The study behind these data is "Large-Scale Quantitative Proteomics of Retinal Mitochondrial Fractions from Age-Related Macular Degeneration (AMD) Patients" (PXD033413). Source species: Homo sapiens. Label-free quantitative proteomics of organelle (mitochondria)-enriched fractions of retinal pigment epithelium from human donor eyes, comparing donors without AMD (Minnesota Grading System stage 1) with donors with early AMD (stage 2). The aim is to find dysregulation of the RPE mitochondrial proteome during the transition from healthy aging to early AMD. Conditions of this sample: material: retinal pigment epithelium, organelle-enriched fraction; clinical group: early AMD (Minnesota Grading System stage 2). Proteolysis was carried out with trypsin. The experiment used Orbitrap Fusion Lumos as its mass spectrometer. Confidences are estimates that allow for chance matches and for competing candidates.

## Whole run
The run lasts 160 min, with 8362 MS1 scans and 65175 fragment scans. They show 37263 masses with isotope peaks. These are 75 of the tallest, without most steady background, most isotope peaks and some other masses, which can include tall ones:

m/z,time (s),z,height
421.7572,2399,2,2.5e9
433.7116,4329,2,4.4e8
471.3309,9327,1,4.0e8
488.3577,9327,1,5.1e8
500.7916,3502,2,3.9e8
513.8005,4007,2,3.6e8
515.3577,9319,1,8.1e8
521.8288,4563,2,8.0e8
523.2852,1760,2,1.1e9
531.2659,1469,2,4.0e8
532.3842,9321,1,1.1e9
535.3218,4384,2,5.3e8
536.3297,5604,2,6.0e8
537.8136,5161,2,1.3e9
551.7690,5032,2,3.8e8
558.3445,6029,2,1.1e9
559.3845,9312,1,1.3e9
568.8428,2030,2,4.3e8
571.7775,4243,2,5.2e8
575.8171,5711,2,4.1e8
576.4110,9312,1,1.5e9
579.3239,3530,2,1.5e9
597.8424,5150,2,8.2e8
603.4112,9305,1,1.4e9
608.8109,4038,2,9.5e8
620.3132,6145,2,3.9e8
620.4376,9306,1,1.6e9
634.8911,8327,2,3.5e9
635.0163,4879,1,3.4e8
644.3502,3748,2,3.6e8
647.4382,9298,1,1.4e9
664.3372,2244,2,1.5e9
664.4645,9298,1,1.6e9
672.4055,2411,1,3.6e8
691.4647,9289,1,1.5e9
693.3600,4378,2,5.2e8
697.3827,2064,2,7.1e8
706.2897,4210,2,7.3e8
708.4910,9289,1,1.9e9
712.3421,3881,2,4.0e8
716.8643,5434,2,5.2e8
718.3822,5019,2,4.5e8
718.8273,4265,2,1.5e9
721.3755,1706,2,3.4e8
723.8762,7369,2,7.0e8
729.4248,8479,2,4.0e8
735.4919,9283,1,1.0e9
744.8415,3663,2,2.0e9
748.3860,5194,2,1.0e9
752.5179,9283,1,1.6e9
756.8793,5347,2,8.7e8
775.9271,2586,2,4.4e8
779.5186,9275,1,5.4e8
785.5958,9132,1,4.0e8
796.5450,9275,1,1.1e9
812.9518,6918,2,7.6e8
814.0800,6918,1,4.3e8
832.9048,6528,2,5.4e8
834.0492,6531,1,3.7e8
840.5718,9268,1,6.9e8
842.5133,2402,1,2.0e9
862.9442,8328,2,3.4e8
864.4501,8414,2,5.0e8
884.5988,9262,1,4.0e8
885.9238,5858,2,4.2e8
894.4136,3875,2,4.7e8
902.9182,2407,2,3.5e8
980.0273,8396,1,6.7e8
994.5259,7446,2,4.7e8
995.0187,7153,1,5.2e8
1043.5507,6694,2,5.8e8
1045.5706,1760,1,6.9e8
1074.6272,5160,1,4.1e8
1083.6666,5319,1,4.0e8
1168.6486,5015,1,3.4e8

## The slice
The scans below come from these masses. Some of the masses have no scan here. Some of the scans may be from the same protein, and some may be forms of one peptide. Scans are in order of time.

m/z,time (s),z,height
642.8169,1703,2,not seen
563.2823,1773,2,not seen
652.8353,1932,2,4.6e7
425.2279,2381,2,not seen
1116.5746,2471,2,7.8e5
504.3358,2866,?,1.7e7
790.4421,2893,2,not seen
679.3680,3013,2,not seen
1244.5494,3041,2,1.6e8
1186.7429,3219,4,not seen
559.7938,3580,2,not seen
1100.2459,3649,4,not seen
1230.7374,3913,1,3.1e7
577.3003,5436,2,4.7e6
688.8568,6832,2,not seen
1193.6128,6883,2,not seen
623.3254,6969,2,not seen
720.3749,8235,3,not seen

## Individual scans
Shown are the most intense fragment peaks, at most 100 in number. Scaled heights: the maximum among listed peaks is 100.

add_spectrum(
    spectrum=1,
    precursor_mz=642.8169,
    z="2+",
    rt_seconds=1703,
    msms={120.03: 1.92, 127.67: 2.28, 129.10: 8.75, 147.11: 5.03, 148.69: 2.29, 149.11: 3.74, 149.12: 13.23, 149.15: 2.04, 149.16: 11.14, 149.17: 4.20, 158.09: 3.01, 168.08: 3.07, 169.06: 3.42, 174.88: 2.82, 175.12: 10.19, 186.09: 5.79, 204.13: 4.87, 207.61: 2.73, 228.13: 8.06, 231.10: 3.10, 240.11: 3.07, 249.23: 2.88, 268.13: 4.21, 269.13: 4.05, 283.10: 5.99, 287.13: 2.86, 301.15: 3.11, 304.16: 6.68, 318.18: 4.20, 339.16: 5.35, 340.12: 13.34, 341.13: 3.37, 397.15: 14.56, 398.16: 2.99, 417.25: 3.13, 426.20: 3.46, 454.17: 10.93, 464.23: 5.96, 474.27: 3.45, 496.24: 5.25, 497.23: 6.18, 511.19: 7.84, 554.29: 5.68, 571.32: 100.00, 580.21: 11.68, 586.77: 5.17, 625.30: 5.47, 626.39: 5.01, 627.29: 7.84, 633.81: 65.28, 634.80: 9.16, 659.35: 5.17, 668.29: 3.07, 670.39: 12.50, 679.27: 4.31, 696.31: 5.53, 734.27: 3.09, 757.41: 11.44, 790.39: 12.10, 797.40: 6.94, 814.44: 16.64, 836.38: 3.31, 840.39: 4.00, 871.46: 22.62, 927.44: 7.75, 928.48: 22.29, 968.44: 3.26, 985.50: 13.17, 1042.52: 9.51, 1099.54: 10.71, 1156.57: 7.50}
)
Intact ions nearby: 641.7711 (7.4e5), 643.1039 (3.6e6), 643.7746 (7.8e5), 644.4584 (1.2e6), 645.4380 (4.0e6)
Candidate peptides:
  QGGGGGGGSVPGIER (prob. 99%)
From: Heterogeneous nuclear ribonucleoprotein M (HNRNPM, P52272)
Explained peaks: 158.09 is a2 | 168.08 is b2-H2O | 169.06 is b2-NH3 | 175.12 is y1 | 186.09 is b2 | 283.10 is b4-NH3 | 287.13 is y2-NH3 | 301.15 is GGSV internal | 304.16 is y2 | 340.12 is b5-NH3 | 397.15 is b6-NH3 | 417.25 is y3 | 454.17 is b7-NH3 | 474.27 is y4 | 511.19 is b8-NH3 | 554.29 is y5-NH3 | 571.32 is y5 | 633.81 is precursor-H2O(2+) | 670.39 is y6 | 696.31 is b10-H2O | 757.41 is y7 | 814.44 is y8 | 871.46 is y9 | 928.48 is y10 | 985.50 is y11 | 1042.52 is y12 | 1099.54 is y13 | 1156.57 is y14

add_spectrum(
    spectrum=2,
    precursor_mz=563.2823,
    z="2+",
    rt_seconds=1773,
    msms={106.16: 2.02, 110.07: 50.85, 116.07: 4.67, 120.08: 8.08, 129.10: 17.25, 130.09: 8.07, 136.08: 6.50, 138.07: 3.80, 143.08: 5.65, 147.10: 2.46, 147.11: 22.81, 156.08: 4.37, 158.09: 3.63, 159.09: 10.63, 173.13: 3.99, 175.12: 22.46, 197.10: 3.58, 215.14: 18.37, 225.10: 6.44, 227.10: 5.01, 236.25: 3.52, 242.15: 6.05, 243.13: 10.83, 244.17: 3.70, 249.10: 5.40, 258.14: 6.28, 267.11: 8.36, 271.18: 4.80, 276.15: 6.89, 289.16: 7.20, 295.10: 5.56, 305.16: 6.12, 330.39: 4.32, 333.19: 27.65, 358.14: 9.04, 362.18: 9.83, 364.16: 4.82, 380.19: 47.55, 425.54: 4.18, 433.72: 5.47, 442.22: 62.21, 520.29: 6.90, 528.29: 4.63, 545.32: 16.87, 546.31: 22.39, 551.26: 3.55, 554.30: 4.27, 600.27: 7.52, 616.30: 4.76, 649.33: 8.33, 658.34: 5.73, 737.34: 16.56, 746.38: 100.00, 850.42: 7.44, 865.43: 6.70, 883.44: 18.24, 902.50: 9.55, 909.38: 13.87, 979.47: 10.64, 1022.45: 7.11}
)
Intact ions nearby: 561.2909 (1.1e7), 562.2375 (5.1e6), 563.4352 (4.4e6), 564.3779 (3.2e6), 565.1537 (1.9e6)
Candidate peptides:
  LEHPEMLEK (prob. 99%)
From: Glutathione S-transferase kappa 1 (GSTK1, Q9Y2Q3)
Explained peaks: 110.07 is imm. H | 129.10 is y1-H2O | 130.09 is y1-NH3 | 147.11 is y1 | 215.14 is a2 | 227.10 is PE internal | 243.13 is b2 | 258.14 is y2-H2O | 276.15 is y2 | 358.14 is PEM internal | 362.18 is b3-H2O | 364.16 is EHP internal | 380.19 is b3 | 442.22 is y7(2+) | 520.29 is y4 | 600.27 is PEMLE internal | 649.33 is y5 | 737.34 is b6 | 746.38 is y6 | 850.42 is b7 | 865.43 is y7-H2O | 883.44 is y7 | 979.47 is b8

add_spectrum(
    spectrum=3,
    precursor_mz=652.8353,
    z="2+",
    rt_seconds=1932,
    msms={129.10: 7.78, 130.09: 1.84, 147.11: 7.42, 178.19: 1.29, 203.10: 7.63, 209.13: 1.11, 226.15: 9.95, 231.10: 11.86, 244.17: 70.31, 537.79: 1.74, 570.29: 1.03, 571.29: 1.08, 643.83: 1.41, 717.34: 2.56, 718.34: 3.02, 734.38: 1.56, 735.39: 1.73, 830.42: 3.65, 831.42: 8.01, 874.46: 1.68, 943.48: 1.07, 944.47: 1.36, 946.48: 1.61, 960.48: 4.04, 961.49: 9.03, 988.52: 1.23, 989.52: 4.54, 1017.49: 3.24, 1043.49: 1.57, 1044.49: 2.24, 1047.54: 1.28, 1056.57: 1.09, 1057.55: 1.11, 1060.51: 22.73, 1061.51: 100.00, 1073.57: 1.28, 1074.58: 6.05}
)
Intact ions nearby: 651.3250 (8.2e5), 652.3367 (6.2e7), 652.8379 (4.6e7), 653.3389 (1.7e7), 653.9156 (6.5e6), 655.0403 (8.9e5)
Candidate peptides:
  TEISFRPNDPK isolated at M+1 (prob. 90%)
From: Sodium/potassium-transporting ATPase subunit beta-1 (ATP1B1, P05026)
Explained peaks: 129.10 is y1-H2O | 130.09 is y1-NH3 | 147.11 is y1 | 203.10 is a2 | 226.15 is y2-H2O | 231.10 is b2 | 244.17 is y2 | 570.29 is y5 | 571.29 is y5+i | 734.38 is b6 | 735.39 is b6+i | 1060.51 is b9 | 1061.51 is b9+i | 1073.57 is y9 | 1074.58 is y9+i

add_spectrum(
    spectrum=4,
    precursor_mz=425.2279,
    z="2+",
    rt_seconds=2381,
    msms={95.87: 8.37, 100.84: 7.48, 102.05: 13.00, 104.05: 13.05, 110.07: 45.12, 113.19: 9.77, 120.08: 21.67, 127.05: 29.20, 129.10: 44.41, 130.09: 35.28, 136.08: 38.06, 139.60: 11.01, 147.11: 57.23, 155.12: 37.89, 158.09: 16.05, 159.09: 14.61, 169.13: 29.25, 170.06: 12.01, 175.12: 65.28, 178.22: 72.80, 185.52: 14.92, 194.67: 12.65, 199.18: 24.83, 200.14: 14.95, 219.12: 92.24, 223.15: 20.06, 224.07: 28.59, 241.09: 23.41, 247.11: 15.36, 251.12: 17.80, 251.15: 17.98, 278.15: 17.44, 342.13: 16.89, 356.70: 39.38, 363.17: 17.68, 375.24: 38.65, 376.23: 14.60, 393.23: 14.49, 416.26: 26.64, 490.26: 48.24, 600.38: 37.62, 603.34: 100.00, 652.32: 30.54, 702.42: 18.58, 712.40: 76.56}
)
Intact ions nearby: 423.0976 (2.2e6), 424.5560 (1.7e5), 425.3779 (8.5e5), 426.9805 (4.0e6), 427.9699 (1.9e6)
Candidate peptides:
  M(ox)VLDSLR (prob. 99%)
From: Solute carrier family 35 member F6 (SLC35F6, Q8N357)
Explained peaks: 104.05 is imm. M | 158.09 is y1-NH3 | 175.12 is y1 | 219.12 is a2 | 247.11 is b2 | 375.24 is y3 | 393.23 is precursor-CH4SO(2+) | 490.26 is y4 | 603.34 is y5 | 702.42 is y6

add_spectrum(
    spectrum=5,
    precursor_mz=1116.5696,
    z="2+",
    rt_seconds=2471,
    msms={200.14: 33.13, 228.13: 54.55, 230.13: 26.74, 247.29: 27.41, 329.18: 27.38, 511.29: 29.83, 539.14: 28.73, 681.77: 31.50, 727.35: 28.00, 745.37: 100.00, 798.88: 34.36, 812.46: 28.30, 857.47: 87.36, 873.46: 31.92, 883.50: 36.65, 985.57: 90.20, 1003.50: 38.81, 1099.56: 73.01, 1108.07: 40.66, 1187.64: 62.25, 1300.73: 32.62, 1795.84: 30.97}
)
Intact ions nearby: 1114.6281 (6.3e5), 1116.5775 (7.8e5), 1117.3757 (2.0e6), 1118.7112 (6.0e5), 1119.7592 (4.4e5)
Candidate peptides:
  NLTSSSLNDISDKPEKDQLK (prob. 90%)
From: Electrogenic sodium bicarbonate cotransporter 1 (SLC4A4, Q9Y6R1)
Explained peaks: 200.14 is a2 | 228.13 is b2 | 329.18 is b3 | 857.47 is y7 | 985.57 is y8 | 1108.07 is precursor-NH3(2+) | 1187.64 is y10 | 1300.73 is y11

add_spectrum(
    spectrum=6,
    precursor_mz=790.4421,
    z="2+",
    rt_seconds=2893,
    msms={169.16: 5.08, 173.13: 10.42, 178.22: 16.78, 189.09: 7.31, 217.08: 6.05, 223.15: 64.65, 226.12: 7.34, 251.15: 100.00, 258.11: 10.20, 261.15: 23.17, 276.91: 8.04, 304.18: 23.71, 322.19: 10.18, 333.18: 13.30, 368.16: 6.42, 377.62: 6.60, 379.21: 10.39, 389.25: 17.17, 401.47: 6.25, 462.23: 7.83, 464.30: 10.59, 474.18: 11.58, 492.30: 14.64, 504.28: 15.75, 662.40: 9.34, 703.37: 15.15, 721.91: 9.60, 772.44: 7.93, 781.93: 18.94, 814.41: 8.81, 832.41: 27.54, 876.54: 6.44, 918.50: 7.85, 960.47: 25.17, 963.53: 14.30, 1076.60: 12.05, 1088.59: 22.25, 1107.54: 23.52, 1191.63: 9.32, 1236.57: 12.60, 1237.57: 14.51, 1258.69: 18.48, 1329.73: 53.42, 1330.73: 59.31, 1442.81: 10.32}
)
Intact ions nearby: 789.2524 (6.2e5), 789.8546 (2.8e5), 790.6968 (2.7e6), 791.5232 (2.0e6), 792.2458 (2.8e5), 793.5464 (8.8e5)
Candidate peptides:
  HLAGLGLTEAIDKNK (prob. 99%)
From: Serpin H1 (SERPINH1, P50454)
Explained peaks: 223.15 is a2 | 251.15 is b2 | 261.15 is y2 | 304.18 is b3-H2O | 322.19 is b3 | 379.21 is b4 | 389.25 is y3 | 492.30 is b5 | 504.28 is y4 | 662.40 is b7 | 721.91 is y14(2+) | 781.93 is precursor-NH3(2+) | 918.50 is y8 | 963.53 is b10 | 1076.60 is b11 | 1088.59 is y10 | 1191.63 is b12 | 1258.69 is y12 | 1329.73 is y13 | 1330.73 is y13+i | 1442.81 is y14
Another precursor seems to contribute: SEQEFQEQLESAR [z=2] - 217.08 is b2 | 333.18 is y3 | 462.23 is y4 | 474.18 is b4 | 703.37 is y6 | 832.41 is y7 | 960.47 is y8 | 1107.54 is y9 | 1236.57 is y10

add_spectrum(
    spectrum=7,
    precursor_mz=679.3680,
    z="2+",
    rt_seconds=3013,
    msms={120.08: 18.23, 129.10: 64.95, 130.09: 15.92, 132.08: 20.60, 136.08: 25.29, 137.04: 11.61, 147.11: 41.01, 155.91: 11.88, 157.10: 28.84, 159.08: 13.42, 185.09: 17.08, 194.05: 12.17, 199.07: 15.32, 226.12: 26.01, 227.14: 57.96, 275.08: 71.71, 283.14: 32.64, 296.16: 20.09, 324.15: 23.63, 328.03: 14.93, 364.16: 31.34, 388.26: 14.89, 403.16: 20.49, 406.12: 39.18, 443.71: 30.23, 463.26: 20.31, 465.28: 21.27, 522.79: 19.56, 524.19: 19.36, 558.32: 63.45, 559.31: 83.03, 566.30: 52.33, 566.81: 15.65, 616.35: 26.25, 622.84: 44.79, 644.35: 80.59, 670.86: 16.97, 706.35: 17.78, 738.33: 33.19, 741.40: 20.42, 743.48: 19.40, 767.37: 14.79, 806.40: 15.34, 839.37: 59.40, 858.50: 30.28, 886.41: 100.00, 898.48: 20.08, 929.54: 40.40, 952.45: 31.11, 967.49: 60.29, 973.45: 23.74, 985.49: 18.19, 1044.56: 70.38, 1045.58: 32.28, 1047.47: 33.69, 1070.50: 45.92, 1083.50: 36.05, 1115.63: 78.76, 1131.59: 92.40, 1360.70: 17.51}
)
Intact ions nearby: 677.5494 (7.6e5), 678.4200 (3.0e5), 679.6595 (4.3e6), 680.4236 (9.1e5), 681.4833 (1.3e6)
Candidate peptides:
  (ac)-ALSDADVQKQIK (prob. 99%)
From: V-type proton ATPase subunit E 1 (ATP6V1E1, P36543)
Explained peaks: 129.10 is y1-H2O | 130.09 is y1-NH3 | 147.11 is y1 | 227.14 is b2 | 296.16 is b3-H2O | 388.26 is y3 | 465.28 is y8(2+) | 522.79 is y9(2+) | 566.30 is y10(2+) | 622.84 is y11(2+) | 670.86 is precursor-NH3(2+) | 743.48 is y6 | 858.50 is y7 | 929.54 is y8 | 1044.56 is y9 | 1131.59 is y10
Another precursor seems to contribute: KLEC(cam)LPPEPSPDDPESVK [z=3] - 559.31 is y5 | 886.41 is y8 | 967.49 is b8 | 973.45 is y9 | 1070.50 is y10

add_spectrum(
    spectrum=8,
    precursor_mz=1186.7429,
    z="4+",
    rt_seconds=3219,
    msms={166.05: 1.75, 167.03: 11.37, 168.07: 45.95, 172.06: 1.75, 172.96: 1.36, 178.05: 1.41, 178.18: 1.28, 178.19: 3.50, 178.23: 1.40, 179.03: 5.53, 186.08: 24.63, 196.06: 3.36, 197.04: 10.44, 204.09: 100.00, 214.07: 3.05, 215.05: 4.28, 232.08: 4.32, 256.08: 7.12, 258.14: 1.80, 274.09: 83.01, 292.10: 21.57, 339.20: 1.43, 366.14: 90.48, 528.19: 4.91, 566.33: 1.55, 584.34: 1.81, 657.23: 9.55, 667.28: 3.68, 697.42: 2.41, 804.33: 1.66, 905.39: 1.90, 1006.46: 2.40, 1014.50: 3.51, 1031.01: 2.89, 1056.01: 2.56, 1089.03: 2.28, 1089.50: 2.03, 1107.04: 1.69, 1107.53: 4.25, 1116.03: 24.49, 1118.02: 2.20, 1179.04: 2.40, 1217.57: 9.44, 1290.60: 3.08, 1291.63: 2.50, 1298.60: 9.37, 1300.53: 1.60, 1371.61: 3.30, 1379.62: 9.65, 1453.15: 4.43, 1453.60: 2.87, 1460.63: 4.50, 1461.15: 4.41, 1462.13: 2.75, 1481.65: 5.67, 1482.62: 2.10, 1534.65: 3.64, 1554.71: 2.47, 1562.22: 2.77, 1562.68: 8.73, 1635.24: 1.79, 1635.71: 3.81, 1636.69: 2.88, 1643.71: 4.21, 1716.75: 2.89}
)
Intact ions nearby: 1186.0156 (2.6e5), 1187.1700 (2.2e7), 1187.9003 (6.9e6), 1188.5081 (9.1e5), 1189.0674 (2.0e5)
Candidate peptides:
  VASVININPNTTHSTGSC(cam)R with an N-glycan of about 2716 Da, composition not settled (prob. 90%)
From: Lysosome-associated membrane glycoprotein 2 (LAMP2, P13473)
Explained peaks: 168.07 is HexNAc-2H2O oxonium | 186.08 is HexNAc-H2O oxonium | 204.09 is HexNAc oxonium | 258.14 is b3 | 274.09 is NeuAc-H2O oxonium | 292.10 is NeuAc oxonium | 339.20 is b4-H2O | 366.14 is HexHexNAc oxonium | 528.19 is Hex2HexNAc oxonium | 584.34 is b6 | 657.23 is HexHexNAcNeuAc oxonium | 667.28 is y6 | 697.42 is b7 | 804.33 is y7 | 905.39 is y8 | 1014.50 is Y0(2+) | 1116.03 is Y1(2+) | 1217.57 is Y2(2+) | 1290.60 is Y2+Fuc(2+) | 1298.60 is Y3(2+) | 1379.62 is Y4(2+)

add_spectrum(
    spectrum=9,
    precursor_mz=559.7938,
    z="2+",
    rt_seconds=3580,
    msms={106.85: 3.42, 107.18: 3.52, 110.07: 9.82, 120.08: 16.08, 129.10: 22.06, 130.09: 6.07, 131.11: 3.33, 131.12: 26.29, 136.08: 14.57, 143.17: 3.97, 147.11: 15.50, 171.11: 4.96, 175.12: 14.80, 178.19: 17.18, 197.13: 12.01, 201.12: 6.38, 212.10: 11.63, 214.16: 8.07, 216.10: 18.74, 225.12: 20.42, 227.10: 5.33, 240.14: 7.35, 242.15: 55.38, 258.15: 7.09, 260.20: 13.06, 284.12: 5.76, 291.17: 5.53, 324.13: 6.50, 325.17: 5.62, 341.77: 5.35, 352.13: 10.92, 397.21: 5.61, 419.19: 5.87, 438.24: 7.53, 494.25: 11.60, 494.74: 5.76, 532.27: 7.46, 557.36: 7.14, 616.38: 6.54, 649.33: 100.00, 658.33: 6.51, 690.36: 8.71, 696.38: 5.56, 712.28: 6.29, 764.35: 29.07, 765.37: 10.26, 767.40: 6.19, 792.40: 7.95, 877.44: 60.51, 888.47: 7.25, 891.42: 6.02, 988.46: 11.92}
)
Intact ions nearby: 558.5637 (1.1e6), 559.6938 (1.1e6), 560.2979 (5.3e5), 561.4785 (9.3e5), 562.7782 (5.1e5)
Candidate peptides:
  LQIDPNFGSK (prob. 99%)
From: Amino acid transporter heavy chain SLC3A2 (SLC3A2, P08195)
Explained peaks: 120.08 is imm. F | 129.10 is y1-H2O | 130.09 is y1-NH3 | 147.11 is y1 | 212.10 is PN internal | 214.16 is a2 | 225.12 is b2-NH3 | 242.15 is b2 | 291.17 is y3 | 325.17 is y6(2+) | 438.24 is y4 | 494.25 is y9-H2O(2+) | 494.74 is y9-NH3(2+) | 649.33 is y6 | 764.35 is y7 | 877.44 is y8 | 988.46 is y9-NH3

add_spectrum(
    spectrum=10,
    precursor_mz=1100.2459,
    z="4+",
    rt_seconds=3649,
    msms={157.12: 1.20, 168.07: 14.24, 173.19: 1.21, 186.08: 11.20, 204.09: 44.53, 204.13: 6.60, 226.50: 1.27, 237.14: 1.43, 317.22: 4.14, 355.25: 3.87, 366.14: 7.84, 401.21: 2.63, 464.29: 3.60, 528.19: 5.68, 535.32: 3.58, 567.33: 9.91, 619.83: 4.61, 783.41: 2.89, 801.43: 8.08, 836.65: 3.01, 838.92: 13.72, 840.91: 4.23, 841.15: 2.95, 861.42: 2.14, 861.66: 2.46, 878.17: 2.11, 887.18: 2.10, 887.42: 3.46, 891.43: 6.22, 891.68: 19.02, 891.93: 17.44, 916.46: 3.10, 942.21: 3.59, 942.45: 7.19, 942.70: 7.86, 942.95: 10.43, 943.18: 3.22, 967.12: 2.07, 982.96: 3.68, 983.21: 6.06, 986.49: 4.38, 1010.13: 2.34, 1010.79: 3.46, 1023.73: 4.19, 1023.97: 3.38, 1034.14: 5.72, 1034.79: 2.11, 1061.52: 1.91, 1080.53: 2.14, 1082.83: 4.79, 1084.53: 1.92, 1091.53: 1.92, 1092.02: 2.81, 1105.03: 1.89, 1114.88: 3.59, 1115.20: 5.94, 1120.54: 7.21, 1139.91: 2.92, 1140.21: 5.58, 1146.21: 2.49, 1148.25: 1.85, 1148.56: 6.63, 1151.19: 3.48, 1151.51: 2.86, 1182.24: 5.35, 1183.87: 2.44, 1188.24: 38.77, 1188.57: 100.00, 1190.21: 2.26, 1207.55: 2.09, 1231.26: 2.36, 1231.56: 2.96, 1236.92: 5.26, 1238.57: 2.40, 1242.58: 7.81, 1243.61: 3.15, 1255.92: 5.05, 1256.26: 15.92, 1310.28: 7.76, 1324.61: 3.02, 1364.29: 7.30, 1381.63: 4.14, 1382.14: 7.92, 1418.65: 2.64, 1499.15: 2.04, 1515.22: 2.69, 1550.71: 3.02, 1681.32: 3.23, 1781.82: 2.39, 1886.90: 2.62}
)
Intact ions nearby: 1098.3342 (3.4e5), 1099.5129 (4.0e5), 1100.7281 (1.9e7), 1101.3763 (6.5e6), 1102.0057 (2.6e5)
Candidate peptides:
  VVRPDSELGERPPEDN(HexNAc2Hex3Fuc1)QSFQYDHEAFLGK (prob. 90%)
From: Reticulocalbin-1 (RCN1, Q15293)
Explained peaks: 168.07 is HexNAc-2H2O oxonium | 186.08 is HexNAc-H2O oxonium | 204.09 is HexNAc oxonium | 204.13 is y2 | 317.22 is y3 | 355.25 is b3 | 366.14 is HexHexNAc oxonium | 401.21 is y7(2+) | 464.29 is y4 | 528.19 is Hex2HexNAc oxonium | 535.32 is y5 | 567.33 is b5 | 619.83 is b11(2+) | 783.41 is b7 | 801.43 is y7 | 838.92 is b15(2+) | 887.42 is b16-NH3(2+) | 891.43 is Y1(4+) | 891.68 is Y1(4+)+i | 891.93 is Y1(4+)+2i | 916.46 is y8 | 942.21 is Y2(4+) | 1061.52 is y9-H2O | 1120.54 is Y0(3+) | 1188.24 is Y1(3+) | 1188.57 is Y1(3+)+i | 1207.55 is y10 | 1236.92 is Y1+Fuc(3+) | 1255.92 is Y2(3+) | 1256.26 is Y2(3+)+i | 1781.82 is Y1(2+)

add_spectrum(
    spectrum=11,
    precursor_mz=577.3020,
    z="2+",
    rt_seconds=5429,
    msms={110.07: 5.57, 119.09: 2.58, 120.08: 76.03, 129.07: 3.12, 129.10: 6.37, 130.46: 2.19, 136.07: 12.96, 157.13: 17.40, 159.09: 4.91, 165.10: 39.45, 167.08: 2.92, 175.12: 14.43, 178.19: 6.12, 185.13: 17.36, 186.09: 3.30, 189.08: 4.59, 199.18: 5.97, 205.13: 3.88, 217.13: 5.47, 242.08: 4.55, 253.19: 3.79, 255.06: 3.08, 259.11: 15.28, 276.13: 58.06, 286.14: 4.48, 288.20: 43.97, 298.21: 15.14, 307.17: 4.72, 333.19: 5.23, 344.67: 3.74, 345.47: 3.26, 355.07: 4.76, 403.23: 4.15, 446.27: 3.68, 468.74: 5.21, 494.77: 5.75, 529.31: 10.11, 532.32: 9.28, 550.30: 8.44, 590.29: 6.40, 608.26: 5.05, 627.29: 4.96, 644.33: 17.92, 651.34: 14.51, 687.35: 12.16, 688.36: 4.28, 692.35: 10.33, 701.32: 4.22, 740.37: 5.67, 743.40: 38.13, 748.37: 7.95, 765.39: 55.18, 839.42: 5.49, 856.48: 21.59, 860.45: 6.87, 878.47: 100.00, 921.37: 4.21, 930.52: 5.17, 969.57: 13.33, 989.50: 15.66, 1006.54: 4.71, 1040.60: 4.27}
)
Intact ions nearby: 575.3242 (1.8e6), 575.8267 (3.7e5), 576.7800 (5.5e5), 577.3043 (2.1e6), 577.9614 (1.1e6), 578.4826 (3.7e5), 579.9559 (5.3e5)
Candidate peptides:
  FQINTFDLR (prob. 99%)
From: Lysosome-associated membrane glycoprotein 2 (LAMP2, P13473)
Explained peaks: 120.08 is imm. F | 175.12 is y1 | 259.11 is b2-NH3 | 276.13 is b2 | 288.20 is y2 | 403.23 is y3 | 494.77 is y8-H2O(2+) | 550.30 is y4 | 651.34 is y5 | 765.39 is y6 | 860.45 is y7-H2O | 878.47 is y7 | 989.50 is y8-NH3

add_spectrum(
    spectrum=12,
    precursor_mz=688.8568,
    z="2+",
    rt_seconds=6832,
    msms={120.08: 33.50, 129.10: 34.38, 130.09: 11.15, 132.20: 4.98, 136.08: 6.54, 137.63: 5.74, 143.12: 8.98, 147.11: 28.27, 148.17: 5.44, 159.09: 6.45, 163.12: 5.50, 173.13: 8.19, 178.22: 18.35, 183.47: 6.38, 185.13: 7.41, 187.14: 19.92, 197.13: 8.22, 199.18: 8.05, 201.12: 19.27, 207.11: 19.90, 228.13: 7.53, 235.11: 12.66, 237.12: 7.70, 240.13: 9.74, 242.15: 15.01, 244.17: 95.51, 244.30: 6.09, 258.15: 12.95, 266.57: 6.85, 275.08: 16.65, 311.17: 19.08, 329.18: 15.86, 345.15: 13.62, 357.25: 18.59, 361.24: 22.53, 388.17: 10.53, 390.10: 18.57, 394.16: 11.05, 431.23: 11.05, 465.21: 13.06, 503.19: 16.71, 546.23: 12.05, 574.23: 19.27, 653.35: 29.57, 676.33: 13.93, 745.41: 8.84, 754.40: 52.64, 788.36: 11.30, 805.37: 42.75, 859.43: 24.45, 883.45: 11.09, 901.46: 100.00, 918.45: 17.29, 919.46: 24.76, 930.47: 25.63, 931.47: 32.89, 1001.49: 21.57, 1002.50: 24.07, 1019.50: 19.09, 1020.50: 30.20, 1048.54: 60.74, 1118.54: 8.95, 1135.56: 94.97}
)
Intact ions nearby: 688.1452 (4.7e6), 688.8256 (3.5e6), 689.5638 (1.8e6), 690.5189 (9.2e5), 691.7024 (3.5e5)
Candidate peptides:
  AGLSFFTYETLK (prob. 99%)
From: Mitochondrial coenzyme A transporter SLC25A42 (SLC25A42, Q86VD7)
Explained peaks: 120.08 is imm. F | 129.10 is y1-H2O | 130.09 is y1-NH3 | 136.08 is imm. Y | 147.11 is y1 | 240.13 is GLS-H2O internal | 242.15 is b3 | 258.15 is GLS internal | 311.17 is b4-H2O | 329.18 is b4 | 361.24 is y3 | 394.16 is TYE internal | 653.35 is y5 | 754.40 is y6 | 883.45 is y7-H2O | 901.46 is y7 | 1048.54 is y8 | 1118.54 is y9-NH3 | 1135.56 is y9

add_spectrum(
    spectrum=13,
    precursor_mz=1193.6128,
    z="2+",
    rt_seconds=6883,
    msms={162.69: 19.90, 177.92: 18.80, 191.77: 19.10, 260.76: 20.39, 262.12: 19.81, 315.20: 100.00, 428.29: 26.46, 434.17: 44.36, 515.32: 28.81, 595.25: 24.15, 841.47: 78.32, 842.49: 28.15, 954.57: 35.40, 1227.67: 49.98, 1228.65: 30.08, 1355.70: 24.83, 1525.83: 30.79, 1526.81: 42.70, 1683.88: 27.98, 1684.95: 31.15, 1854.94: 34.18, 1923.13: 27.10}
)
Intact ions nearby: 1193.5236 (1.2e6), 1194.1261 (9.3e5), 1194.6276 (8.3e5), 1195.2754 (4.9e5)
Candidate peptides:
  NFGDVGLSAGLQASDLPASASLPAK (prob. 90%)
From: Amino acid transporter heavy chain SLC3A2 (SLC3A2, P08195)
Explained peaks: 262.12 is b2 | 315.20 is y3 | 428.29 is y4 | 434.17 is b4 | 515.32 is y5 | 841.47 is y9 | 954.57 is y10 | 1227.67 is y13 | 1355.70 is y14 | 1525.83 is y16 | 1683.88 is y18

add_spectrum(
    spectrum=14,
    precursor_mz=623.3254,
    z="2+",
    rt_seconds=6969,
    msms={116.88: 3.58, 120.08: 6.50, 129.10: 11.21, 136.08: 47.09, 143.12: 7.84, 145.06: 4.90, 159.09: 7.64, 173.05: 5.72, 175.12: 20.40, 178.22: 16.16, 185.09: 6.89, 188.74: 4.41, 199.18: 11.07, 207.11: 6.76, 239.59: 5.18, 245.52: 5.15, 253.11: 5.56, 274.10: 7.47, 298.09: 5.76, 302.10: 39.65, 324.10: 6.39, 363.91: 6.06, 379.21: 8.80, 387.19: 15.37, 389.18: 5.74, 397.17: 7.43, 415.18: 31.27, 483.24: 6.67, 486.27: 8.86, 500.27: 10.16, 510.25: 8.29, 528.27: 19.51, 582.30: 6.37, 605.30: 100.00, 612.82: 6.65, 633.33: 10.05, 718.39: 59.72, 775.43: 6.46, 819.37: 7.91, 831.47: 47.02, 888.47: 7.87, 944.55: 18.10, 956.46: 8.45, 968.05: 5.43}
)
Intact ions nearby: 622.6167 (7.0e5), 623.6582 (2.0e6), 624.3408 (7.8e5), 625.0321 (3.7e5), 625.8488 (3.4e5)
Candidate peptides:
  N(deam)GELLLPEGFR (prob. 98%)
From: BTB/POZ domain-containing protein KCTD4 (KCTD4, Q8WVF5)
Explained peaks: 120.08 is imm. F | 145.06 is a2 | 173.05 is b2 | 175.12 is y1 | 274.10 is a3 | 302.10 is b3 | 379.21 is y3 | 397.17 is b4-H2O | 415.18 is b4 | 500.27 is a5 | 510.25 is b5-H2O | 528.27 is b5 | 605.30 is y5 | 718.39 is y6 | 831.47 is y7 | 944.55 is y8

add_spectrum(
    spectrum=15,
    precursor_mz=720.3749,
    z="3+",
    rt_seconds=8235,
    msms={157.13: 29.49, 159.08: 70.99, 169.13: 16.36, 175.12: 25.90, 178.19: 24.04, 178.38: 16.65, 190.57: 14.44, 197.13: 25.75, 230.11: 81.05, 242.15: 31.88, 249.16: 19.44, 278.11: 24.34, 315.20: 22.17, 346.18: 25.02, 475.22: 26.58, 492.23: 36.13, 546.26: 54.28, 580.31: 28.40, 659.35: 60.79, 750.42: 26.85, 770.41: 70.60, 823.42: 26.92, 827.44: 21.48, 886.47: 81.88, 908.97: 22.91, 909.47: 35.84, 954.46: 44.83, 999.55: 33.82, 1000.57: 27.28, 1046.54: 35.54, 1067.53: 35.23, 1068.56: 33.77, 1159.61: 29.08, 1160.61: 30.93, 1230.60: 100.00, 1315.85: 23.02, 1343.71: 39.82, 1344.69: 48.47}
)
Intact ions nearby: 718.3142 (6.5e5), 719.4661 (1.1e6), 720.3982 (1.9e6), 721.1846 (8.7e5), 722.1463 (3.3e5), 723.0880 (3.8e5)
Candidate peptides:
  SAAIYNPVIYIMMNKQFR (prob. 99%)
From: Rhodopsin (RHO, P08100)
Explained peaks: 159.08 is b2 | 175.12 is y1 | 230.11 is b3 | 770.41 is y12(2+) | 823.42 is y6 | 827.44 is y13(2+) | 908.97 is y14(2+) | 909.47 is y14(2+)+i | 954.46 is y7 | 1230.60 is y9 | 1343.71 is y10

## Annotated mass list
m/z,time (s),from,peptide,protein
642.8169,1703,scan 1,QGGGGGGGSVPGIER,HNRNPM
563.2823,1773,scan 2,LEHPEMLEK,GSTK1
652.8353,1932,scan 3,TEISFRPNDPK isolated at M+1,ATP1B1
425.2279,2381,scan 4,M(ox)VLDSLR,SLC35F6
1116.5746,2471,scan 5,NLTSSSLNDISDKPEKDQLK,SLC4A4
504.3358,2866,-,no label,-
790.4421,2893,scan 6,HLAGLGLTEAIDKNK,SERPINH1
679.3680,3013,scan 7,(ac)-ALSDADVQKQIK,ATP6V1E1
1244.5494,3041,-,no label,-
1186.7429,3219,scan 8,"VASVININPNTTHSTGSC(cam)R with an N-glycan of about 2716 Da, composition not settled",LAMP2
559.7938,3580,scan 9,LQIDPNFGSK,SLC3A2
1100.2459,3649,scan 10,VVRPDSELGERPPEDN(HexNAc2Hex3Fuc1)QSFQYDHEAFLGK,RCN1
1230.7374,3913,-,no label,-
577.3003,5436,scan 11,FQINTFDLR,LAMP2
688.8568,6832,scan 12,AGLSFFTYETLK,SLC25A42
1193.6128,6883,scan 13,NFGDVGLSAGLQASDLPASASLPAK,SLC3A2
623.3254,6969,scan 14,N(deam)GELLLPEGFR,KCTD4
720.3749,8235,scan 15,SAAIYNPVIYIMMNKQFR,RHO

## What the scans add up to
- Scans 8 and 11: 2 peptides of Lysosome-associated membrane glycoprotein 2 (LAMP2, P13473). These scans cover residues 248-266 and 343-351 of its 410 residues.
- Scans 9 and 13: 2 peptides of Amino acid transporter heavy chain SLC3A2 (SLC3A2, P08195). These scans cover residues 278-287 and 568-592 of its 630 residues.